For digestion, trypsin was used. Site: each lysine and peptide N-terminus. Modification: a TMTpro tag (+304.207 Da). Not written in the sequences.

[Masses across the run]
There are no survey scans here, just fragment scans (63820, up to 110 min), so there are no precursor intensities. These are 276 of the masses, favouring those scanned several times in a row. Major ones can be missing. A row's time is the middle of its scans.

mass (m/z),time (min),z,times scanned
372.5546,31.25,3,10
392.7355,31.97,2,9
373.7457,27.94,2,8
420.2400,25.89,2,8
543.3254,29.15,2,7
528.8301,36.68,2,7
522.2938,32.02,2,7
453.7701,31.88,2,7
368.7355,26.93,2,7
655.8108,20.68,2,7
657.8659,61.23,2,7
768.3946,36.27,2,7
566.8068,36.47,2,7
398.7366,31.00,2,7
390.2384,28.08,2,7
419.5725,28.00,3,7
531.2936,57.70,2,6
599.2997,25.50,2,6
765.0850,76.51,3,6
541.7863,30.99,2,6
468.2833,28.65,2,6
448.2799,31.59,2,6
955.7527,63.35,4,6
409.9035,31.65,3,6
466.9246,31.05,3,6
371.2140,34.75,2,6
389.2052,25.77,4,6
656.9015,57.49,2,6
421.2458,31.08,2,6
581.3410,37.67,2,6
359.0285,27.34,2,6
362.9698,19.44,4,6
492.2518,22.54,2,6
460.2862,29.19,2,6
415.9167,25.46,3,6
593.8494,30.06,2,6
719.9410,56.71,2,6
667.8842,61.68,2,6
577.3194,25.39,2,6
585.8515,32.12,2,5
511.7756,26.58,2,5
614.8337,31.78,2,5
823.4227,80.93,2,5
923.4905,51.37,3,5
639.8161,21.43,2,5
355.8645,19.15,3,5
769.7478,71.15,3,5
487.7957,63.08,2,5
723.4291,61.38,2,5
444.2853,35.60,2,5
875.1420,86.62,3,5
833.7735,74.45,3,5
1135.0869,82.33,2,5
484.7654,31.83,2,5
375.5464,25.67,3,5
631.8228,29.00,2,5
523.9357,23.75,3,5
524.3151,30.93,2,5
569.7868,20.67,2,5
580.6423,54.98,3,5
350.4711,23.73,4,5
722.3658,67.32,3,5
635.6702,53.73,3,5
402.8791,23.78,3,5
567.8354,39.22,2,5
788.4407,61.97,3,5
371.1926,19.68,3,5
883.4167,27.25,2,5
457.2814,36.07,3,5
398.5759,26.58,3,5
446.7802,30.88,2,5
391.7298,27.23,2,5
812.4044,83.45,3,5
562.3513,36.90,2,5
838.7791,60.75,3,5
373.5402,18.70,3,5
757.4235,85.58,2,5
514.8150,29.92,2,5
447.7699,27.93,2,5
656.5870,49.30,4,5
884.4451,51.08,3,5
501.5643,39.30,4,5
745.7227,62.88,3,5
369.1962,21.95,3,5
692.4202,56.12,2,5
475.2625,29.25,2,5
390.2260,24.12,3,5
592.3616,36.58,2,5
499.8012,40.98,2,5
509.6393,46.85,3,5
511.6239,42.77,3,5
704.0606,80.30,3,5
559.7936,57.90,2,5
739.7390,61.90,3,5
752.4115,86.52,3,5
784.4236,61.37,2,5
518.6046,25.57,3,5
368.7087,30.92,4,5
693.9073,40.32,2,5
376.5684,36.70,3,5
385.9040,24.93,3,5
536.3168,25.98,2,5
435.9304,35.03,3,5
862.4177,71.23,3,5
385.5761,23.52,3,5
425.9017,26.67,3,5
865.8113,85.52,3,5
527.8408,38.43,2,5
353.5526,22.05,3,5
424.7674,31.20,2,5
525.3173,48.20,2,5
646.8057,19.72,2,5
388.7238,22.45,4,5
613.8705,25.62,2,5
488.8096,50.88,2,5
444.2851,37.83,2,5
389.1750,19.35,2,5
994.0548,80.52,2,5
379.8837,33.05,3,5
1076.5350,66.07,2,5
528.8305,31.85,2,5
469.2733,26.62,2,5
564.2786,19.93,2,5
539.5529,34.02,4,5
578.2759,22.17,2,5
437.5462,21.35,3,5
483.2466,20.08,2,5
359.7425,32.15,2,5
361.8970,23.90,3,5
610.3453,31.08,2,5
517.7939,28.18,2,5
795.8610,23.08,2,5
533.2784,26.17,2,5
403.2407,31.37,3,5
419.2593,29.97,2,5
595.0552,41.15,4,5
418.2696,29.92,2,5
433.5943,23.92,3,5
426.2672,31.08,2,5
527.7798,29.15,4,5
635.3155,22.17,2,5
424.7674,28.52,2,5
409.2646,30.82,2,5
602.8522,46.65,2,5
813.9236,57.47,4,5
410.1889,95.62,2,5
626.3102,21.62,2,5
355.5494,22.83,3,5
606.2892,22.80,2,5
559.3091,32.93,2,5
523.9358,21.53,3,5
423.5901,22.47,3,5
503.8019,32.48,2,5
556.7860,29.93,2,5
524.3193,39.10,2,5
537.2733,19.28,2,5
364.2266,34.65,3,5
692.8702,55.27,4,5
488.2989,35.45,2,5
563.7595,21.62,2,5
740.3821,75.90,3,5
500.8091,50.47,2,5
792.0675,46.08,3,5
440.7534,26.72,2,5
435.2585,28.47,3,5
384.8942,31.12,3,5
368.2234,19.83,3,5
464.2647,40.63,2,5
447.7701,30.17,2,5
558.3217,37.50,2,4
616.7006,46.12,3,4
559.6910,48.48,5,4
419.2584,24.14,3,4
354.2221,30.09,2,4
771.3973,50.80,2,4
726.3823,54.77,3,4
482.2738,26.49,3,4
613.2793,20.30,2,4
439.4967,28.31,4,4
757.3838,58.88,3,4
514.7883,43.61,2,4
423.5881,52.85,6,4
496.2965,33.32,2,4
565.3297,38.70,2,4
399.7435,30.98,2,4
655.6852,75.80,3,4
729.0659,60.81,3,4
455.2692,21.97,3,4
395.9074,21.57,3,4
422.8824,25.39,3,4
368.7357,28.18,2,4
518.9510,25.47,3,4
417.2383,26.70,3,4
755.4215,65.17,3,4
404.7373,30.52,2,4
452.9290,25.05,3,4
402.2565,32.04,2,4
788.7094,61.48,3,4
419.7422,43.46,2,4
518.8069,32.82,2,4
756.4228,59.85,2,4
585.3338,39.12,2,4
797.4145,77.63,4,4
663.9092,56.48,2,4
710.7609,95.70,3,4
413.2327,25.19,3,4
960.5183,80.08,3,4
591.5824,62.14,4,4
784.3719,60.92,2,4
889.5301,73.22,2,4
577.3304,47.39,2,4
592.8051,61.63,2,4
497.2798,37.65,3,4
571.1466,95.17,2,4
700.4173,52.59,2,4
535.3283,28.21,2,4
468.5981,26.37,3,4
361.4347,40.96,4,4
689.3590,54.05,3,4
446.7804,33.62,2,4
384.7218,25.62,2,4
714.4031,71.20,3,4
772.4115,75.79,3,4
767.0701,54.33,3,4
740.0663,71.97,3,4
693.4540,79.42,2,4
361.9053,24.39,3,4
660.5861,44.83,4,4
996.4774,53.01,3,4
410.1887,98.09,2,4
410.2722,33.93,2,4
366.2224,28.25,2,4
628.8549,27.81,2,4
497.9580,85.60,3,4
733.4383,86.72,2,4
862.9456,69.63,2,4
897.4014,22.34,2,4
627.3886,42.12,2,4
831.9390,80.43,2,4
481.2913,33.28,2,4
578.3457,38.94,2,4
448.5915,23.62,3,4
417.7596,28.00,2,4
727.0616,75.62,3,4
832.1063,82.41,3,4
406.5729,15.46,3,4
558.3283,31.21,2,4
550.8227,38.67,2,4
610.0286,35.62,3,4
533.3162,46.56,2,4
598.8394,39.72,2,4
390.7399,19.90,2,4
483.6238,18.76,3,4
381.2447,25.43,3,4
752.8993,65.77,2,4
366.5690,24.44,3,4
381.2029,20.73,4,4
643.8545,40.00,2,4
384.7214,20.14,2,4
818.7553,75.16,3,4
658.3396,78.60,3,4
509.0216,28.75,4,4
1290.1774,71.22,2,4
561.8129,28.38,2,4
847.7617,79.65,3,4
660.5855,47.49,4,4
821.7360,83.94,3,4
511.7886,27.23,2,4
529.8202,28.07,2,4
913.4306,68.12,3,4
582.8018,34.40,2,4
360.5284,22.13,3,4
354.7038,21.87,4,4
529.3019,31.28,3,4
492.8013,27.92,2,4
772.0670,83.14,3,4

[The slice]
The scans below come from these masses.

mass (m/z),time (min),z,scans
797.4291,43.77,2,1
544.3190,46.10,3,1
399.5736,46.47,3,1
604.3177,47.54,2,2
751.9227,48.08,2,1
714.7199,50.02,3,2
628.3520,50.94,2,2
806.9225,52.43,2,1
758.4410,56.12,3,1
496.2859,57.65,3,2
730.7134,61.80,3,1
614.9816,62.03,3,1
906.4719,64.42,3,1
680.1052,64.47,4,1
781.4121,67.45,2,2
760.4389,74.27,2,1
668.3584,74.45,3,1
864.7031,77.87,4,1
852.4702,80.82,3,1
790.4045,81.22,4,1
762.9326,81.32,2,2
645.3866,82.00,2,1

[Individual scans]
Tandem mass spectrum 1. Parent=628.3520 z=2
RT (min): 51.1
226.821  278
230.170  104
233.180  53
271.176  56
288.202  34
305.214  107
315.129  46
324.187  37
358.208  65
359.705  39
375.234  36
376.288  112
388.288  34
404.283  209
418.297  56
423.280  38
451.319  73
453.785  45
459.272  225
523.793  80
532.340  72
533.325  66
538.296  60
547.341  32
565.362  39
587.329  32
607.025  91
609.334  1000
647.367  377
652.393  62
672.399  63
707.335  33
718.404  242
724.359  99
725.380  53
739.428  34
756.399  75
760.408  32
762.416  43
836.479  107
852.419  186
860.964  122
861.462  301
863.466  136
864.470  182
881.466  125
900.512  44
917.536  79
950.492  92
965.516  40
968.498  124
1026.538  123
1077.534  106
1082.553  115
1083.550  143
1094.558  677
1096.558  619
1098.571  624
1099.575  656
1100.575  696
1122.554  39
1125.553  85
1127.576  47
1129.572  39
Possible sequences:
1) VQDAYSLR 0.99
Ions assigned:
mz,ion
271.18,y2-NH3
288.20,y2
305.21,cleaved tag
315.13,int(QDA)
358.21,y3-NH3
375.23,y3
376.29,a1
404.28,b1
532.34,b2
538.30,y4
609.33,y5
647.37,b3
707.34,y6-NH3
718.40,b4
724.36,y6
852.42,y7
881.47,b5
950.49,b6-H2O
968.50,b6

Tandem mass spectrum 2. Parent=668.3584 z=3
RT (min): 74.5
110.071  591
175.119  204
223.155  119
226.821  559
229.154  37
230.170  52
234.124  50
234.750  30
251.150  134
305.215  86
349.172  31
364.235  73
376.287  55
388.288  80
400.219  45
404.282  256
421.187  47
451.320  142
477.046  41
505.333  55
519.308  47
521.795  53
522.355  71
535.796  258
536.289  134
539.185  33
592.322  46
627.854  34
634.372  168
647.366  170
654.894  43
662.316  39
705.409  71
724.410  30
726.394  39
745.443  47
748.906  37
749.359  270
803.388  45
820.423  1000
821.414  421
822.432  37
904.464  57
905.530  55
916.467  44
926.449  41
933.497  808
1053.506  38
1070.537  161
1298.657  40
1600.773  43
Possible sequences:
1) VTEADIHIASQLMDR 0.99
Ions assigned:
mz,ion
110.07,immonium H
175.12,y1
223.16,int(IH-CO)
251.15,int(IH)
305.22,cleaved tag
364.24,int(IHI)
376.29,a1
400.22,int(IASQ)
404.28,b1
421.19,y3
505.33,b2
535.80,b7(2+)
592.32,y10(2+)
627.85,b9(2+)
634.37,b3
662.32,y5
705.41,b4
726.39,b11-H2O(2+)
749.36,y6
820.42,b5
916.47,y8-NH3
933.50,y8
1053.51,y9-NH3
1070.54,y9
1298.66,y11

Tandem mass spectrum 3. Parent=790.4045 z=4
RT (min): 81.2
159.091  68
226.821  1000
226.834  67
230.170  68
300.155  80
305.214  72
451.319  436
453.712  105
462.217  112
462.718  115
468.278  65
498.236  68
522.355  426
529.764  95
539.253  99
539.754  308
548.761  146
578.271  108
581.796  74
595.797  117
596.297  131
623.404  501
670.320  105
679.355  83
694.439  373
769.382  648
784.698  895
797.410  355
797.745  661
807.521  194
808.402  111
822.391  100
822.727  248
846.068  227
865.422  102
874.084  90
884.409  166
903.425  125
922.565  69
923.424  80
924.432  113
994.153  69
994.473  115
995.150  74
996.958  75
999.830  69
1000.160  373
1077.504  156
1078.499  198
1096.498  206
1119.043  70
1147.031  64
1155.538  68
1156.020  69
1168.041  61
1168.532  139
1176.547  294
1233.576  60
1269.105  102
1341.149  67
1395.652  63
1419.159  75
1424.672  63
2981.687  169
Possible sequences:
1) YWDDRDTPRPESWVEDIATAK 0.99
Ions assigned:
mz,ion
159.09,immonium W
300.16,int(DIA)
305.21,cleaved tag
451.32,y1
468.28,b1
522.36,y2
578.27,b6(2+)
623.40,y3
670.32,b13(3+)
694.44,y4
769.38,b3
784.70,b16(3+)
797.41,y18(3+)
797.75,y18(3+) iso1
807.52,y5
822.39,b17(3+)
822.73,b17(3+) iso1
846.07,b18(3+)
884.41,b4
903.43,b20(3+)
1119.04,b15(2+)
1155.54,b6
1168.04,b16-NH3(2+)
1176.55,b16(2+)

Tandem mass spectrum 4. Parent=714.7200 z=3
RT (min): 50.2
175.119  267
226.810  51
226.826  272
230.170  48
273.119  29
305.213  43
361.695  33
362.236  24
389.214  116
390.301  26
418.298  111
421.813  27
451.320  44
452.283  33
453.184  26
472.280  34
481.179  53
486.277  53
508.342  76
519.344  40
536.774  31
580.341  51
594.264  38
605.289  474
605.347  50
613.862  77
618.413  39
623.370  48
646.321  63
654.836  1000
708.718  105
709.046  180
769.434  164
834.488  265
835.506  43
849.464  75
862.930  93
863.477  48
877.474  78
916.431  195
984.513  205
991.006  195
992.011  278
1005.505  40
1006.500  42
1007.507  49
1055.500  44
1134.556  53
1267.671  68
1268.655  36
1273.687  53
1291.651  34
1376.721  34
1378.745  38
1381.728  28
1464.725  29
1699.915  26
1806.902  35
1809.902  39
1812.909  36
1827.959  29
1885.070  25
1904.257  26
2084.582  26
Possible sequences:
1) LTVTDHVRPVDSEVDR 0.99
Ions assigned:
mz,ion
175.12,y1
273.12,y2-NH3
305.21,cleaved tag
389.21,y3
390.30,a1
418.30,b1
486.28,b6(2+)
519.34,b2
536.77,y9(2+)
605.29,y5
605.35,b8-NH3(2+)
613.86,b8(2+)
618.41,b3
646.32,y11-NH3(2+)
654.84,y11(2+)
708.72,p-H2O(3+)
709.05,p-NH3(3+)
769.43,b11(2+)
834.49,b5
862.93,y15(2+)
877.47,b13(2+)
916.43,y8
984.51,b15(2+)

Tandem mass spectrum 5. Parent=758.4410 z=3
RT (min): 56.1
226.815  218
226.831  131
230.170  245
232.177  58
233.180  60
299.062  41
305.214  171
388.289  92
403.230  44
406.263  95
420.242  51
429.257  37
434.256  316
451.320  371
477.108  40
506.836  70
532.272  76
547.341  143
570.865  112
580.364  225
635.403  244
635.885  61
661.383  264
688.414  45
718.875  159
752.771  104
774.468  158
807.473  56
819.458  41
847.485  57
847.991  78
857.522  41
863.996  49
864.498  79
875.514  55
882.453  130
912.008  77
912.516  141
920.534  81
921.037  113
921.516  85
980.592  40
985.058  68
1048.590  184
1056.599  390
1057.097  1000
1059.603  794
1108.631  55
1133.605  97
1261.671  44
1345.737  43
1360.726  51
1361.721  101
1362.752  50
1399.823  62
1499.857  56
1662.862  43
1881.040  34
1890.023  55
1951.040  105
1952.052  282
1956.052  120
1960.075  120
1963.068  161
Possible sequences:
1) ELNLTEEQKEK 0.99
Ions assigned:
mz,ion
305.21,cleaved tag
406.26,a1
434.26,b1
451.32,y1
506.84,y3(2+)
547.34,b2
570.87,y4(2+)
580.36,y2
661.38,b3
752.77,p-NH3(3+)
774.47,b4
819.46,int(EEQK)
847.49,b9(2+)
847.99,b9(2+) iso1
864.00,y9(2+)
864.50,y9(2+) iso1
875.51,b5
912.01,b10(2+)
912.52,b10(2+) iso1
920.53,y10(2+)
921.04,y10(2+) iso1
1133.61,b7
1261.67,b8
1499.86,y7

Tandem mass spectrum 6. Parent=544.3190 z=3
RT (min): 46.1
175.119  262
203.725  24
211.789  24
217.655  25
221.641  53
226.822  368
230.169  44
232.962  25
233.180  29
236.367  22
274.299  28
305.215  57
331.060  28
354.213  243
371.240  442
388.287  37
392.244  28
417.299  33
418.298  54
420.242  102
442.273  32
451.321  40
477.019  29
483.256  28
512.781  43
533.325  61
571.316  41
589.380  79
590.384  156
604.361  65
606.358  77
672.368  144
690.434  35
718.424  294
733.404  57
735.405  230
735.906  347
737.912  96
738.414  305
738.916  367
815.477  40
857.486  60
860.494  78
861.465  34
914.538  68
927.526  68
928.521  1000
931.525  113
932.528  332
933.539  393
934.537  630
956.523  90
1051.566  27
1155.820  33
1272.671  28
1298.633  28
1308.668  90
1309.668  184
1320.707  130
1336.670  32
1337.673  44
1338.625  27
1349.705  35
Possible sequences:
1) DIAEQYKR 0.90
Ions assigned:
mz,ion
175.12,y1
305.22,cleaved tag
392.24,a1
420.24,b1
533.33,b2
604.36,b3
606.36,y7(2+)
733.40,b4
861.47,b5

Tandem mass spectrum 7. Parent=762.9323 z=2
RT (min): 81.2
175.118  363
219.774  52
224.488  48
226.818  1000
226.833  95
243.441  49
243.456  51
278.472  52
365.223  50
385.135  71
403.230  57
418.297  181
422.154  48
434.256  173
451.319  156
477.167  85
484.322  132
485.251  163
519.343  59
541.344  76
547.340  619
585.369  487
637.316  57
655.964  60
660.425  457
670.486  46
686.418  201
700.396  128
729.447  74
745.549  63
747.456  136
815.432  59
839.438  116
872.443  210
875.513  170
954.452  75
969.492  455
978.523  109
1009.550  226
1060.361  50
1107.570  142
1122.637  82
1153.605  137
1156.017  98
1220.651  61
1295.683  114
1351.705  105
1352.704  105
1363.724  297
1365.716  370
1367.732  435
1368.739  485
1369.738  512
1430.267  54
Possible sequences:
1) LEYELGIIDR 0.99
Ions assigned:
mz,ion
175.12,y1
403.23,y3
418.30,b1
422.15,int(EYE)
519.34,a2
547.34,b2
686.42,y6
839.44,b4
978.52,y8
1009.55,b6
1107.57,y9
1122.64,b7

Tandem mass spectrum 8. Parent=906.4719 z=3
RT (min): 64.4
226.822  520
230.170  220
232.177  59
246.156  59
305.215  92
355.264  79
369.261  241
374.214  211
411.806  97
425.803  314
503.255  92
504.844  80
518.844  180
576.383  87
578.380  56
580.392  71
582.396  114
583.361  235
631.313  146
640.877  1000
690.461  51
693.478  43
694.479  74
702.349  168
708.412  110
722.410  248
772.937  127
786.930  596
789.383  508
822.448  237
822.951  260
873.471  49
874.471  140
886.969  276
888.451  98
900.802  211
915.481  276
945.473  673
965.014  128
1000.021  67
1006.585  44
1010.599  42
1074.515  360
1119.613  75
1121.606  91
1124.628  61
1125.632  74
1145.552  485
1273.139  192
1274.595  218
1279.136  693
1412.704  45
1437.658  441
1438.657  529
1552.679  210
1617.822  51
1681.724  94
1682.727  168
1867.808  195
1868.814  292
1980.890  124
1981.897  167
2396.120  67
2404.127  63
Possible sequences:
1) KIWEDYEAEGVSAQEQAR 0.99
Ions assigned:
mz,ion
246.16,y2
305.22,cleaved tag
369.26,b1(2+)
374.21,y3
425.80,b2(2+)
503.26,y4
518.84,b3(2+)
583.36,b4(2+)
631.31,y5
640.88,b5(2+)
702.35,y6
722.41,b6(2+)
786.93,b7(2+)
789.38,y7
822.45,b8(2+)
822.95,b8(2+) iso1
886.97,b9(2+)
888.45,y8
900.80,p-NH3(3+)
915.48,b10(2+)
945.47,y9
965.01,b11(2+)
1000.02,b12-NH3(2+)
1074.52,y10
1145.55,y11
1274.60,y12
1437.66,y13
1438.66,y13 iso1
1552.68,y14
1681.72,y15
1682.73,y15 iso1
1867.81,y16
1868.81,y16 iso1
1980.89,y17
1981.90,y17 iso1

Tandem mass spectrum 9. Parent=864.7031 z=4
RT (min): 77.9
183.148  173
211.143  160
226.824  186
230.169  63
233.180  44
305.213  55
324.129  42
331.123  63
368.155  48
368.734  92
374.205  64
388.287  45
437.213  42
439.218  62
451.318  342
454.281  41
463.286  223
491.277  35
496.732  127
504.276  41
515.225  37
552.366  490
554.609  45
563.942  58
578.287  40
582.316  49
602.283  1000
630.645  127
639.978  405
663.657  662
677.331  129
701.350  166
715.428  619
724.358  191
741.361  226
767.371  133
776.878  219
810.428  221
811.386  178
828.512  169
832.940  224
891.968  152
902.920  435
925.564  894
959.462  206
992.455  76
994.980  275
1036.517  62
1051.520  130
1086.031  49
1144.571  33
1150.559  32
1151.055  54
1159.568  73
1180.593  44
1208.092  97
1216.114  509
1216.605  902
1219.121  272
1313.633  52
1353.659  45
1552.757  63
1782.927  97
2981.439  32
Possible sequences:
1) ADRDDDTIFQAHDIALSENVPLYTK 0.99
Ions assigned:
mz,ion
183.15,int(PL-CO)
211.14,int(PL)
305.21,cleaved tag
324.13,int(AHD)
331.12,int(SEN)
374.21,int(PLY)
437.21,int(AHDI)
439.22,b5(2+)
451.32,y1
454.28,y5-H2O(2+)
463.29,y5(2+)
491.28,b2
496.73,b6(2+)
552.37,y2
563.94,b12(3+)
602.28,b13(3+)
639.98,b14(3+)
663.66,b15(3+)
677.33,b9(2+)
701.35,b16(3+)
715.43,y3
741.36,b10(2+)
776.88,b11(2+)
811.39,b19(3+)
828.51,y4
902.92,b13(2+)
925.56,y5
959.46,b14(2+)
992.46,b6
994.98,b15(2+)
1051.52,b16(2+)
1086.03,b17-H2O(2+)
1150.56,b18-H2O(2+)
1151.06,b18-NH3(2+)
1159.57,b18(2+)
1353.66,b9
1552.76,b11

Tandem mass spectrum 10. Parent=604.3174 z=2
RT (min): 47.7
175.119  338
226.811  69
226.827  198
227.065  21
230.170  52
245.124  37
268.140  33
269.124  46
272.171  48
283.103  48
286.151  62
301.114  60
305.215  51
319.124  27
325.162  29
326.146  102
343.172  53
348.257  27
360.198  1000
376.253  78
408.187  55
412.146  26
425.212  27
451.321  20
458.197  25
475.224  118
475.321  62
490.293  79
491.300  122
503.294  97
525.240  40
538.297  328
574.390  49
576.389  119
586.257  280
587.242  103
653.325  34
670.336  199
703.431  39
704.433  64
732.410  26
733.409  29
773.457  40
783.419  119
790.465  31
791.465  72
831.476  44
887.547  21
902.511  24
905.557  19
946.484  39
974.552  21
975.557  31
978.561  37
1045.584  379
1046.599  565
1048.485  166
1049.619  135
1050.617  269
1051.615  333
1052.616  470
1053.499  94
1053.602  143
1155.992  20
Possible sequences:
1) SYDIYSR 0.95
Ions assigned:
mz,ion
175.12,y1
245.12,y2-NH3
305.22,cleaved tag
408.19,y3-NH3
425.21,y3
538.30,y4
653.33,y5
670.34,b3
783.42,b4
946.48,b5
Further peaks fit a co-eluting peptide: AVVESIQR/2 at m/z 603.36, with b2 475.32, y4 503.29, b3 574.39, b4 703.43, b5 790.47

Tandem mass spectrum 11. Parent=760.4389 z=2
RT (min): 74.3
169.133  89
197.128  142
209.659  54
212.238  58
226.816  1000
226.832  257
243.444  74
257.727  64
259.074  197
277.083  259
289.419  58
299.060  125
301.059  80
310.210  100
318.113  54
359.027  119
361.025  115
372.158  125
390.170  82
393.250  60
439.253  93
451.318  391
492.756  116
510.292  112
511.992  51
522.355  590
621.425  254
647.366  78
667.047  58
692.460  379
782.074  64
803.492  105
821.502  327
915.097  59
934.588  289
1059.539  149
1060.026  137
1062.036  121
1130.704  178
Possible sequences: unknown

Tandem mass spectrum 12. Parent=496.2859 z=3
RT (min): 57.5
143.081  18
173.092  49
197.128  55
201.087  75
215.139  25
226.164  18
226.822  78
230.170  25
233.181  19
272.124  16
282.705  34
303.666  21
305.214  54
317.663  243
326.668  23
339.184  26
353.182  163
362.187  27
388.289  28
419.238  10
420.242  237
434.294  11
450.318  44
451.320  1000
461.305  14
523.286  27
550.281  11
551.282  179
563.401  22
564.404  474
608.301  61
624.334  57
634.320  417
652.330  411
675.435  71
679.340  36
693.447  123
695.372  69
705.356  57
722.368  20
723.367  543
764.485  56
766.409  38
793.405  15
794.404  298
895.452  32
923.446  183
Possible sequences:
1) DMTAAELK 0.99
Ions assigned:
mz,ion
143.08,int(AA)
173.09,int(TA)
201.09,int(AE)
226.16,y1(2+)
272.12,int(AAE)
282.71,y2(2+)
305.21,cleaved tag
420.24,b1
434.29,y1-NH3
451.32,y1
523.29,a2
551.28,b2
564.40,y2
624.33,a3
634.32,b3-H2O
652.33,b3
675.44,y3-H2O
693.45,y3
695.37,a4
705.36,b4-H2O
723.37,b4
764.49,y4
766.41,a5
794.40,b5
895.45,a6
923.45,b6

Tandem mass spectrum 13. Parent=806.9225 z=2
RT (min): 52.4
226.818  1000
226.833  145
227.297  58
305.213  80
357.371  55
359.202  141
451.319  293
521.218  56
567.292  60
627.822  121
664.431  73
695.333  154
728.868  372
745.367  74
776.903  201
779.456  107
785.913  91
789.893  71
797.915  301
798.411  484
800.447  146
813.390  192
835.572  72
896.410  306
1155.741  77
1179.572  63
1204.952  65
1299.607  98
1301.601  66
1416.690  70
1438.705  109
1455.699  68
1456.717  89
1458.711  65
Possible sequences:
1) ETYDVWRPSR 0.90
Ions assigned:
mz,ion
305.21,cleaved tag
359.20,y3
627.82,b7(2+)
797.92,p-H2O(2+)
798.41,p-NH3(2+)
800.45,y6
813.39,b4
1179.57,y9

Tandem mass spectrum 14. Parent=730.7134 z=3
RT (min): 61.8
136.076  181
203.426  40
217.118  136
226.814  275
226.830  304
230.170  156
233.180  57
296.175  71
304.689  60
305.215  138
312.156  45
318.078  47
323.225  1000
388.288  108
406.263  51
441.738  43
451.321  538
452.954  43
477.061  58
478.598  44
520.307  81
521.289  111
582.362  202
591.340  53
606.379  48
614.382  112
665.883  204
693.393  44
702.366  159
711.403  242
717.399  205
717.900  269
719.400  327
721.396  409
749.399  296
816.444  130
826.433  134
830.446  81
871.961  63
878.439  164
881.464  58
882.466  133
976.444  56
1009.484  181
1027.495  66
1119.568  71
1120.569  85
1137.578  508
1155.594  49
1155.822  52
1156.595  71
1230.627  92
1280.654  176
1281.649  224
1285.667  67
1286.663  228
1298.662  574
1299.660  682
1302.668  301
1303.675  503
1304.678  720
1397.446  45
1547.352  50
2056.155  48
Possible sequences:
1) TNAQYISEYSDYK 0.99
Ions assigned:
mz,ion
136.08,immonium Y
305.22,cleaved tag
406.26,b1
451.32,y1
520.31,b2
591.34,b3
614.38,y2
711.40,y3-H2O
719.40,b4
816.44,y4
882.47,b5

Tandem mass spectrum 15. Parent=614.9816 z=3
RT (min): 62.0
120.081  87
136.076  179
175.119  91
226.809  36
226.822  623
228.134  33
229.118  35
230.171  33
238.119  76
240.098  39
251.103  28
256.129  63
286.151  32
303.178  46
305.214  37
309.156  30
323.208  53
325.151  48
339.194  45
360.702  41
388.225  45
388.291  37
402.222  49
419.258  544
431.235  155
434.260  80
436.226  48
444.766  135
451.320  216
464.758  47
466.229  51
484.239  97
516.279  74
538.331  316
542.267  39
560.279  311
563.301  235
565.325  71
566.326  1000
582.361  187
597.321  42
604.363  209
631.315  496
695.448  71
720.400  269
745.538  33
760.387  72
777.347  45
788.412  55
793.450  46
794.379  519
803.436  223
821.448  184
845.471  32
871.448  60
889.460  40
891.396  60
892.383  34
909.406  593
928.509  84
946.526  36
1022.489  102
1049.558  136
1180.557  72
Possible sequences:
1) NFPGTLDYAEQQR 0.99
Ions assigned:
mz,ion
120.08,immonium F
136.08,immonium Y
175.12,y1
229.12,int(LD)
238.12,int(PGT-H2O)
256.13,int(PGT)
286.15,y2-NH3
303.18,y2
305.21,cleaved tag
419.26,b1
431.24,y3
484.24,int(PGTLD)
538.33,a2
542.27,y4-H2O
560.28,y4
566.33,b2
631.32,y5
720.40,b4
777.35,y6-NH3
793.45,a5
794.38,y6
803.44,b5-H2O
821.45,b5
891.40,y7-H2O
892.38,y7-NH3
909.41,y7
1022.49,y8
1049.56,b7
1180.56,y10

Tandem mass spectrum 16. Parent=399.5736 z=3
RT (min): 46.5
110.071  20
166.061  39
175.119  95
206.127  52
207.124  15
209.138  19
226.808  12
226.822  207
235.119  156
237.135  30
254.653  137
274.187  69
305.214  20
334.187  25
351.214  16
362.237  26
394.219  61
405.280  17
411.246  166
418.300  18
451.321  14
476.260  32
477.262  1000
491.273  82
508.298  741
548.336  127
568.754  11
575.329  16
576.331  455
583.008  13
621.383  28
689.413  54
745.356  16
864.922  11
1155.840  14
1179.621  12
Possible sequences:
1) GDVIPHVR 0.99
Ions assigned:
mz,ion
110.07,immonium H
175.12,y1
206.13,y3(2+)
207.12,int(PH-CO)
209.14,int(HV-CO)
235.12,int(PH)
237.14,int(HV)
254.65,y4(2+)
274.19,y2
305.21,cleaved tag
334.19,int(PHV)
362.24,b1
394.22,y3-NH3
411.25,y3
477.26,b2
491.27,y4-NH3
508.30,y4
548.34,a3
576.33,b3
621.38,y5
689.41,b4

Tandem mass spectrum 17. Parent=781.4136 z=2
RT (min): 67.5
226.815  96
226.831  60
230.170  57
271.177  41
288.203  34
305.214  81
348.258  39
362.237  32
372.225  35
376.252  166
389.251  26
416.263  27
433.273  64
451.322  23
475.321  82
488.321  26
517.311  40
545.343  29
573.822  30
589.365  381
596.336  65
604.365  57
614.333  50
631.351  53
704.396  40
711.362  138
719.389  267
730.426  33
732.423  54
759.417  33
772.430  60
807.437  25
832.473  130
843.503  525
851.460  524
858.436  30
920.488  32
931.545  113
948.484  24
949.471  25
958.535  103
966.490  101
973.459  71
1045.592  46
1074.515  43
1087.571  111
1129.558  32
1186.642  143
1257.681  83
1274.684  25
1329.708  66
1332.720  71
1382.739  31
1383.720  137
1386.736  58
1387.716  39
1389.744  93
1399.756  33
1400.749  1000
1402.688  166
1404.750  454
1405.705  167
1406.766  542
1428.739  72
Possible sequences:
1) GAYN[Deamidated]FDTVTLR 0.99
Ions assigned:
mz,ion
271.18,y2-NH3
288.20,y2
305.21,cleaved tag
362.24,b1
372.23,y3-NH3
389.25,y3
433.27,b2
488.32,y4
589.37,y5
596.34,b3
704.40,y6
711.36,b4
851.46,y7
858.44,b5
948.48,y8-H2O
949.47,y8-NH3
966.49,y8
973.46,b6
1074.52,b7
1129.56,y9
1387.72,b10

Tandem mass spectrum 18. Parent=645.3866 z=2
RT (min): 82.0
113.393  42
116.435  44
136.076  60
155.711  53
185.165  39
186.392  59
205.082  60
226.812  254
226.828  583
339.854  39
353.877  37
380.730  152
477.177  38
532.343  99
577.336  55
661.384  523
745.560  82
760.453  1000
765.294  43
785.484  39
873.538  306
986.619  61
Possible sequences:
1) AGVEVILVGE 0.99
Ions assigned:
mz,ion
205.08,y2
532.34,b3
661.38,b4
760.45,b5
873.54,b6
986.62,b7

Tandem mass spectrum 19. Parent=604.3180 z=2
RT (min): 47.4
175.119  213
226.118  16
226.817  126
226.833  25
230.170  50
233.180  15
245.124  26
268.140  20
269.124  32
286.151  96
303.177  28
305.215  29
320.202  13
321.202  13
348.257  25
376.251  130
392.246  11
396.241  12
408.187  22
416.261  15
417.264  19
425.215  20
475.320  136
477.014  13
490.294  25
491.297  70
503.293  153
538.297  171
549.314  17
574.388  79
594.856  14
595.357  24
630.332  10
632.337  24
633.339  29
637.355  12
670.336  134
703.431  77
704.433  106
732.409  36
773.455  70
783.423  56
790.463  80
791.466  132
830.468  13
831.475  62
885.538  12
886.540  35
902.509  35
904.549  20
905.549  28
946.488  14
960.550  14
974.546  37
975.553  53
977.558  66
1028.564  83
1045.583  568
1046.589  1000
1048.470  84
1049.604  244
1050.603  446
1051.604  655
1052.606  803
Same precursor as scan 10 and at about the same time. Recurring here: that scan's b3, b4, b5, y1, y3 and y4.
Possible sequences:
1) SYDIYSR 0.90
Ions assigned:
mz,ion
175.12,y1
245.12,y2-NH3
305.22,cleaved tag
392.25,b1
408.19,y3-NH3
425.22,y3
538.30,y4
670.34,b3
783.42,b4
946.49,b5
Further peaks fit a co-eluting peptide: AVVESIQR/2 at m/z 603.36, with y2 303.18, y3 416.26, b2 475.32, y4 503.29, b3 574.39, y5 632.34, b4 703.43, b5 790.46, y7 830.47

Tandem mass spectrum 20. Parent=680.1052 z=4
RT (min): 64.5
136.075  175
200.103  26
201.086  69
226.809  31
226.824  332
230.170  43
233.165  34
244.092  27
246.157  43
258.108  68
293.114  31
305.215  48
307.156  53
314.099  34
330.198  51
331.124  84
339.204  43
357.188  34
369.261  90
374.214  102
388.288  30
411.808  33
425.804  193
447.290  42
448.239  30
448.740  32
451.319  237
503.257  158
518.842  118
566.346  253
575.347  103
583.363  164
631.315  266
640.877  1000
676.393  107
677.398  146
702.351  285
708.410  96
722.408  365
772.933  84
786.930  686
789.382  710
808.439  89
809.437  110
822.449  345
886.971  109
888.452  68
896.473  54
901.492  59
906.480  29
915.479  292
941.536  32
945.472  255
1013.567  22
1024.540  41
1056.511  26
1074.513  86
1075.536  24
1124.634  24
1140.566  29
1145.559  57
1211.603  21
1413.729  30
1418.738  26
The same neutral mass as scan 8, in a different charge state and at about the same time. Shared peaks include that scan's y4, y5, y6, y7, y8, y9, y10 and y11.
Possible sequences:
1) KIWEDYEAEGVSAQEQAR 0.99
Ions assigned:
mz,ion
136.08,immonium Y
200.10,int(AQ)
201.09,int(EA)
246.16,y2
258.11,int(QE)
293.11,int(YE)
305.22,cleaved tag
307.16,y5-H2O(2+)
357.19,y3-NH3
369.26,b1(2+)
374.21,y3
425.80,b2(2+)
503.26,y4
518.84,b3(2+)
583.36,b4(2+)
631.32,y5
640.88,b5(2+)
702.35,y6
722.41,b6(2+)
786.93,b7(2+)
789.38,y7
822.45,b8(2+)
886.97,b9(2+)
888.45,y8
906.48,b10-H2O(2+)
915.48,b10(2+)
945.47,y9
1056.51,y10-H2O
1074.51,y10
1145.56,y11

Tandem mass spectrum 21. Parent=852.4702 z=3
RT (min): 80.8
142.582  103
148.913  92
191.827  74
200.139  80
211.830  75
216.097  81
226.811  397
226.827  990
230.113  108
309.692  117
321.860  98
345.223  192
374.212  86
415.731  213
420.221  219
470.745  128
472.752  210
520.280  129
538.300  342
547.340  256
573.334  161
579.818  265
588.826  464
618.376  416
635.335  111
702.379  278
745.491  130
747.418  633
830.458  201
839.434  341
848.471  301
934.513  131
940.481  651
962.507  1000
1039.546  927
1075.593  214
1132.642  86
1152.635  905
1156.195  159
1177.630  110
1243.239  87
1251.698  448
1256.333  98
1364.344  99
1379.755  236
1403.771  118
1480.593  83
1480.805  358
Possible sequences:
1) ELAETNITQVIVTHEVEVAR 0.99
Ions assigned:
mz,ion
216.10,int(TN)
230.11,int(TQ)
345.22,y3
420.22,y7(2+)
470.75,y8(2+)
520.28,y9(2+)
547.34,b2
573.33,y5
618.38,b3
702.38,y6
747.42,b4
830.46,b5-H2O
839.43,y7
848.47,b5
934.51,a6
940.48,y8
962.51,b6
1039.55,y9
1075.59,b7
1152.64,y10
1251.70,y11
1379.76,y12
1403.77,b10
1480.81,y13

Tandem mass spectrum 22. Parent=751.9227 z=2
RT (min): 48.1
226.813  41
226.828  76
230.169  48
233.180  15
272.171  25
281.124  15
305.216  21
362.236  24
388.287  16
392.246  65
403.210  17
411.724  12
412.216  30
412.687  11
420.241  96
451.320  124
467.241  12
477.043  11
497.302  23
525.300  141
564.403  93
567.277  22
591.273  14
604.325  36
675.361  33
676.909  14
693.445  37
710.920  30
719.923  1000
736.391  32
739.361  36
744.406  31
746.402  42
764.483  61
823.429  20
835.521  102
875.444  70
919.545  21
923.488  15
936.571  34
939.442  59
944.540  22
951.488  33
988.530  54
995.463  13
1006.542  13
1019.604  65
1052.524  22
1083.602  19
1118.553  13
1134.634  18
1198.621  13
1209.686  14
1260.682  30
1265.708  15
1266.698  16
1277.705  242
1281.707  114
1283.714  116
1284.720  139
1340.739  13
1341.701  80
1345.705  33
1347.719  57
Against scan 12, this peptide measures about 15.99 Da heavier. Shared peaks include that scan's b1, y1, y2, y3 and y4. Moved by the same mass: that scan's b2 to 567.28, b4 to 739.36, b6 to 939.44.
Possible sequences:
1) DM[Oxidation]TAAELK 0.99
Ions assigned:
mz,ion
305.22,cleaved tag
392.25,a1
420.24,b1
451.32,y1
564.40,y2
567.28,b2
604.33,b3-CH4SO
675.36,b4-CH4SO
693.45,y3
719.92,p-CH4SO(2+)
739.36,b4
746.40,b5-CH4SO
764.48,y4
835.52,y5
875.44,b6-CH4SO
919.55,y6-NH3
936.57,y6
939.44,b6
988.53,b7-CH4SO
1019.60,y7-CH4SO
1052.52,b7
1083.60,y7

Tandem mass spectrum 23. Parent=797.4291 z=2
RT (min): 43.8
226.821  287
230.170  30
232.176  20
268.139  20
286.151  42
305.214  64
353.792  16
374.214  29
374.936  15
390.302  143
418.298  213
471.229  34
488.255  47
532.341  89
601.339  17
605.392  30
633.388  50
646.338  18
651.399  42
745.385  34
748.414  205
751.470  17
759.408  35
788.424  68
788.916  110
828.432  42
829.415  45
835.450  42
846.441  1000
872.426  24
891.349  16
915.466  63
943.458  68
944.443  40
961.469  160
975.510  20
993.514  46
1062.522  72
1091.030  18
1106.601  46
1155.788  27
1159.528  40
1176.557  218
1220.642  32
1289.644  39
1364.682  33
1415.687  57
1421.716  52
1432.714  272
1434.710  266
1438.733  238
Possible sequences:
1) INTN[Deamidated]SASLNAQR 0.99
Ions assigned:
mz,ion
286.15,y2-NH3
305.21,cleaved tag
374.21,y3
390.30,a1
418.30,b1
471.23,y4-NH3
488.26,y4
532.34,b2
601.34,y5
605.39,a3
633.39,b3
748.41,b4
759.41,y7
788.42,p-H2O(2+)
788.92,p-NH3(2+)
828.43,y8-H2O
829.42,y8-NH3
835.45,b5
846.44,y8
943.46,y9-H2O
944.44,y9-NH3
961.47,y9
975.51,b7-H2O
993.51,b7
1062.52,y10
1106.60,b8
1159.53,y11-NH3
1176.56,y11
1220.64,b9

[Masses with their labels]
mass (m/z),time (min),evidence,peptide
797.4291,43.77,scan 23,INTN[Deamidated]SASLNAQR
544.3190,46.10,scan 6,DIAEQYKR
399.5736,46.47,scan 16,GDVIPHVR
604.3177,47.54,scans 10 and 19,SYDIYSR
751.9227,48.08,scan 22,DM[Oxidation]TAAELK
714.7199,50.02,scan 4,LTVTDHVRPVDSEVDR
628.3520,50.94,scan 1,VQDAYSLR
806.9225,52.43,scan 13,ETYDVWRPSR
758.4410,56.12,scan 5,ELNLTEEQKEK
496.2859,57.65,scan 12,DMTAAELK
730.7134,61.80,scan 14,TNAQYISEYSDYK
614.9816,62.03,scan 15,NFPGTLDYAEQQR
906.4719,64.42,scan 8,KIWEDYEAEGVSAQEQAR
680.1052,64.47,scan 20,KIWEDYEAEGVSAQEQAR
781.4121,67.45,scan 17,GAYN[Deamidated]FDTVTLR
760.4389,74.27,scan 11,unknown
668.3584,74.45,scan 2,VTEADIHIASQLMDR
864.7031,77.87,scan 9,ADRDDDTIFQAHDIALSENVPLYTK
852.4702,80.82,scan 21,ELAETNITQVIVTHEVEVAR
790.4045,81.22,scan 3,YWDDRDTPRPESWVEDIATAK
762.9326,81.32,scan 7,LEYELGIIDR
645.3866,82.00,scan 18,AGVEVILVGE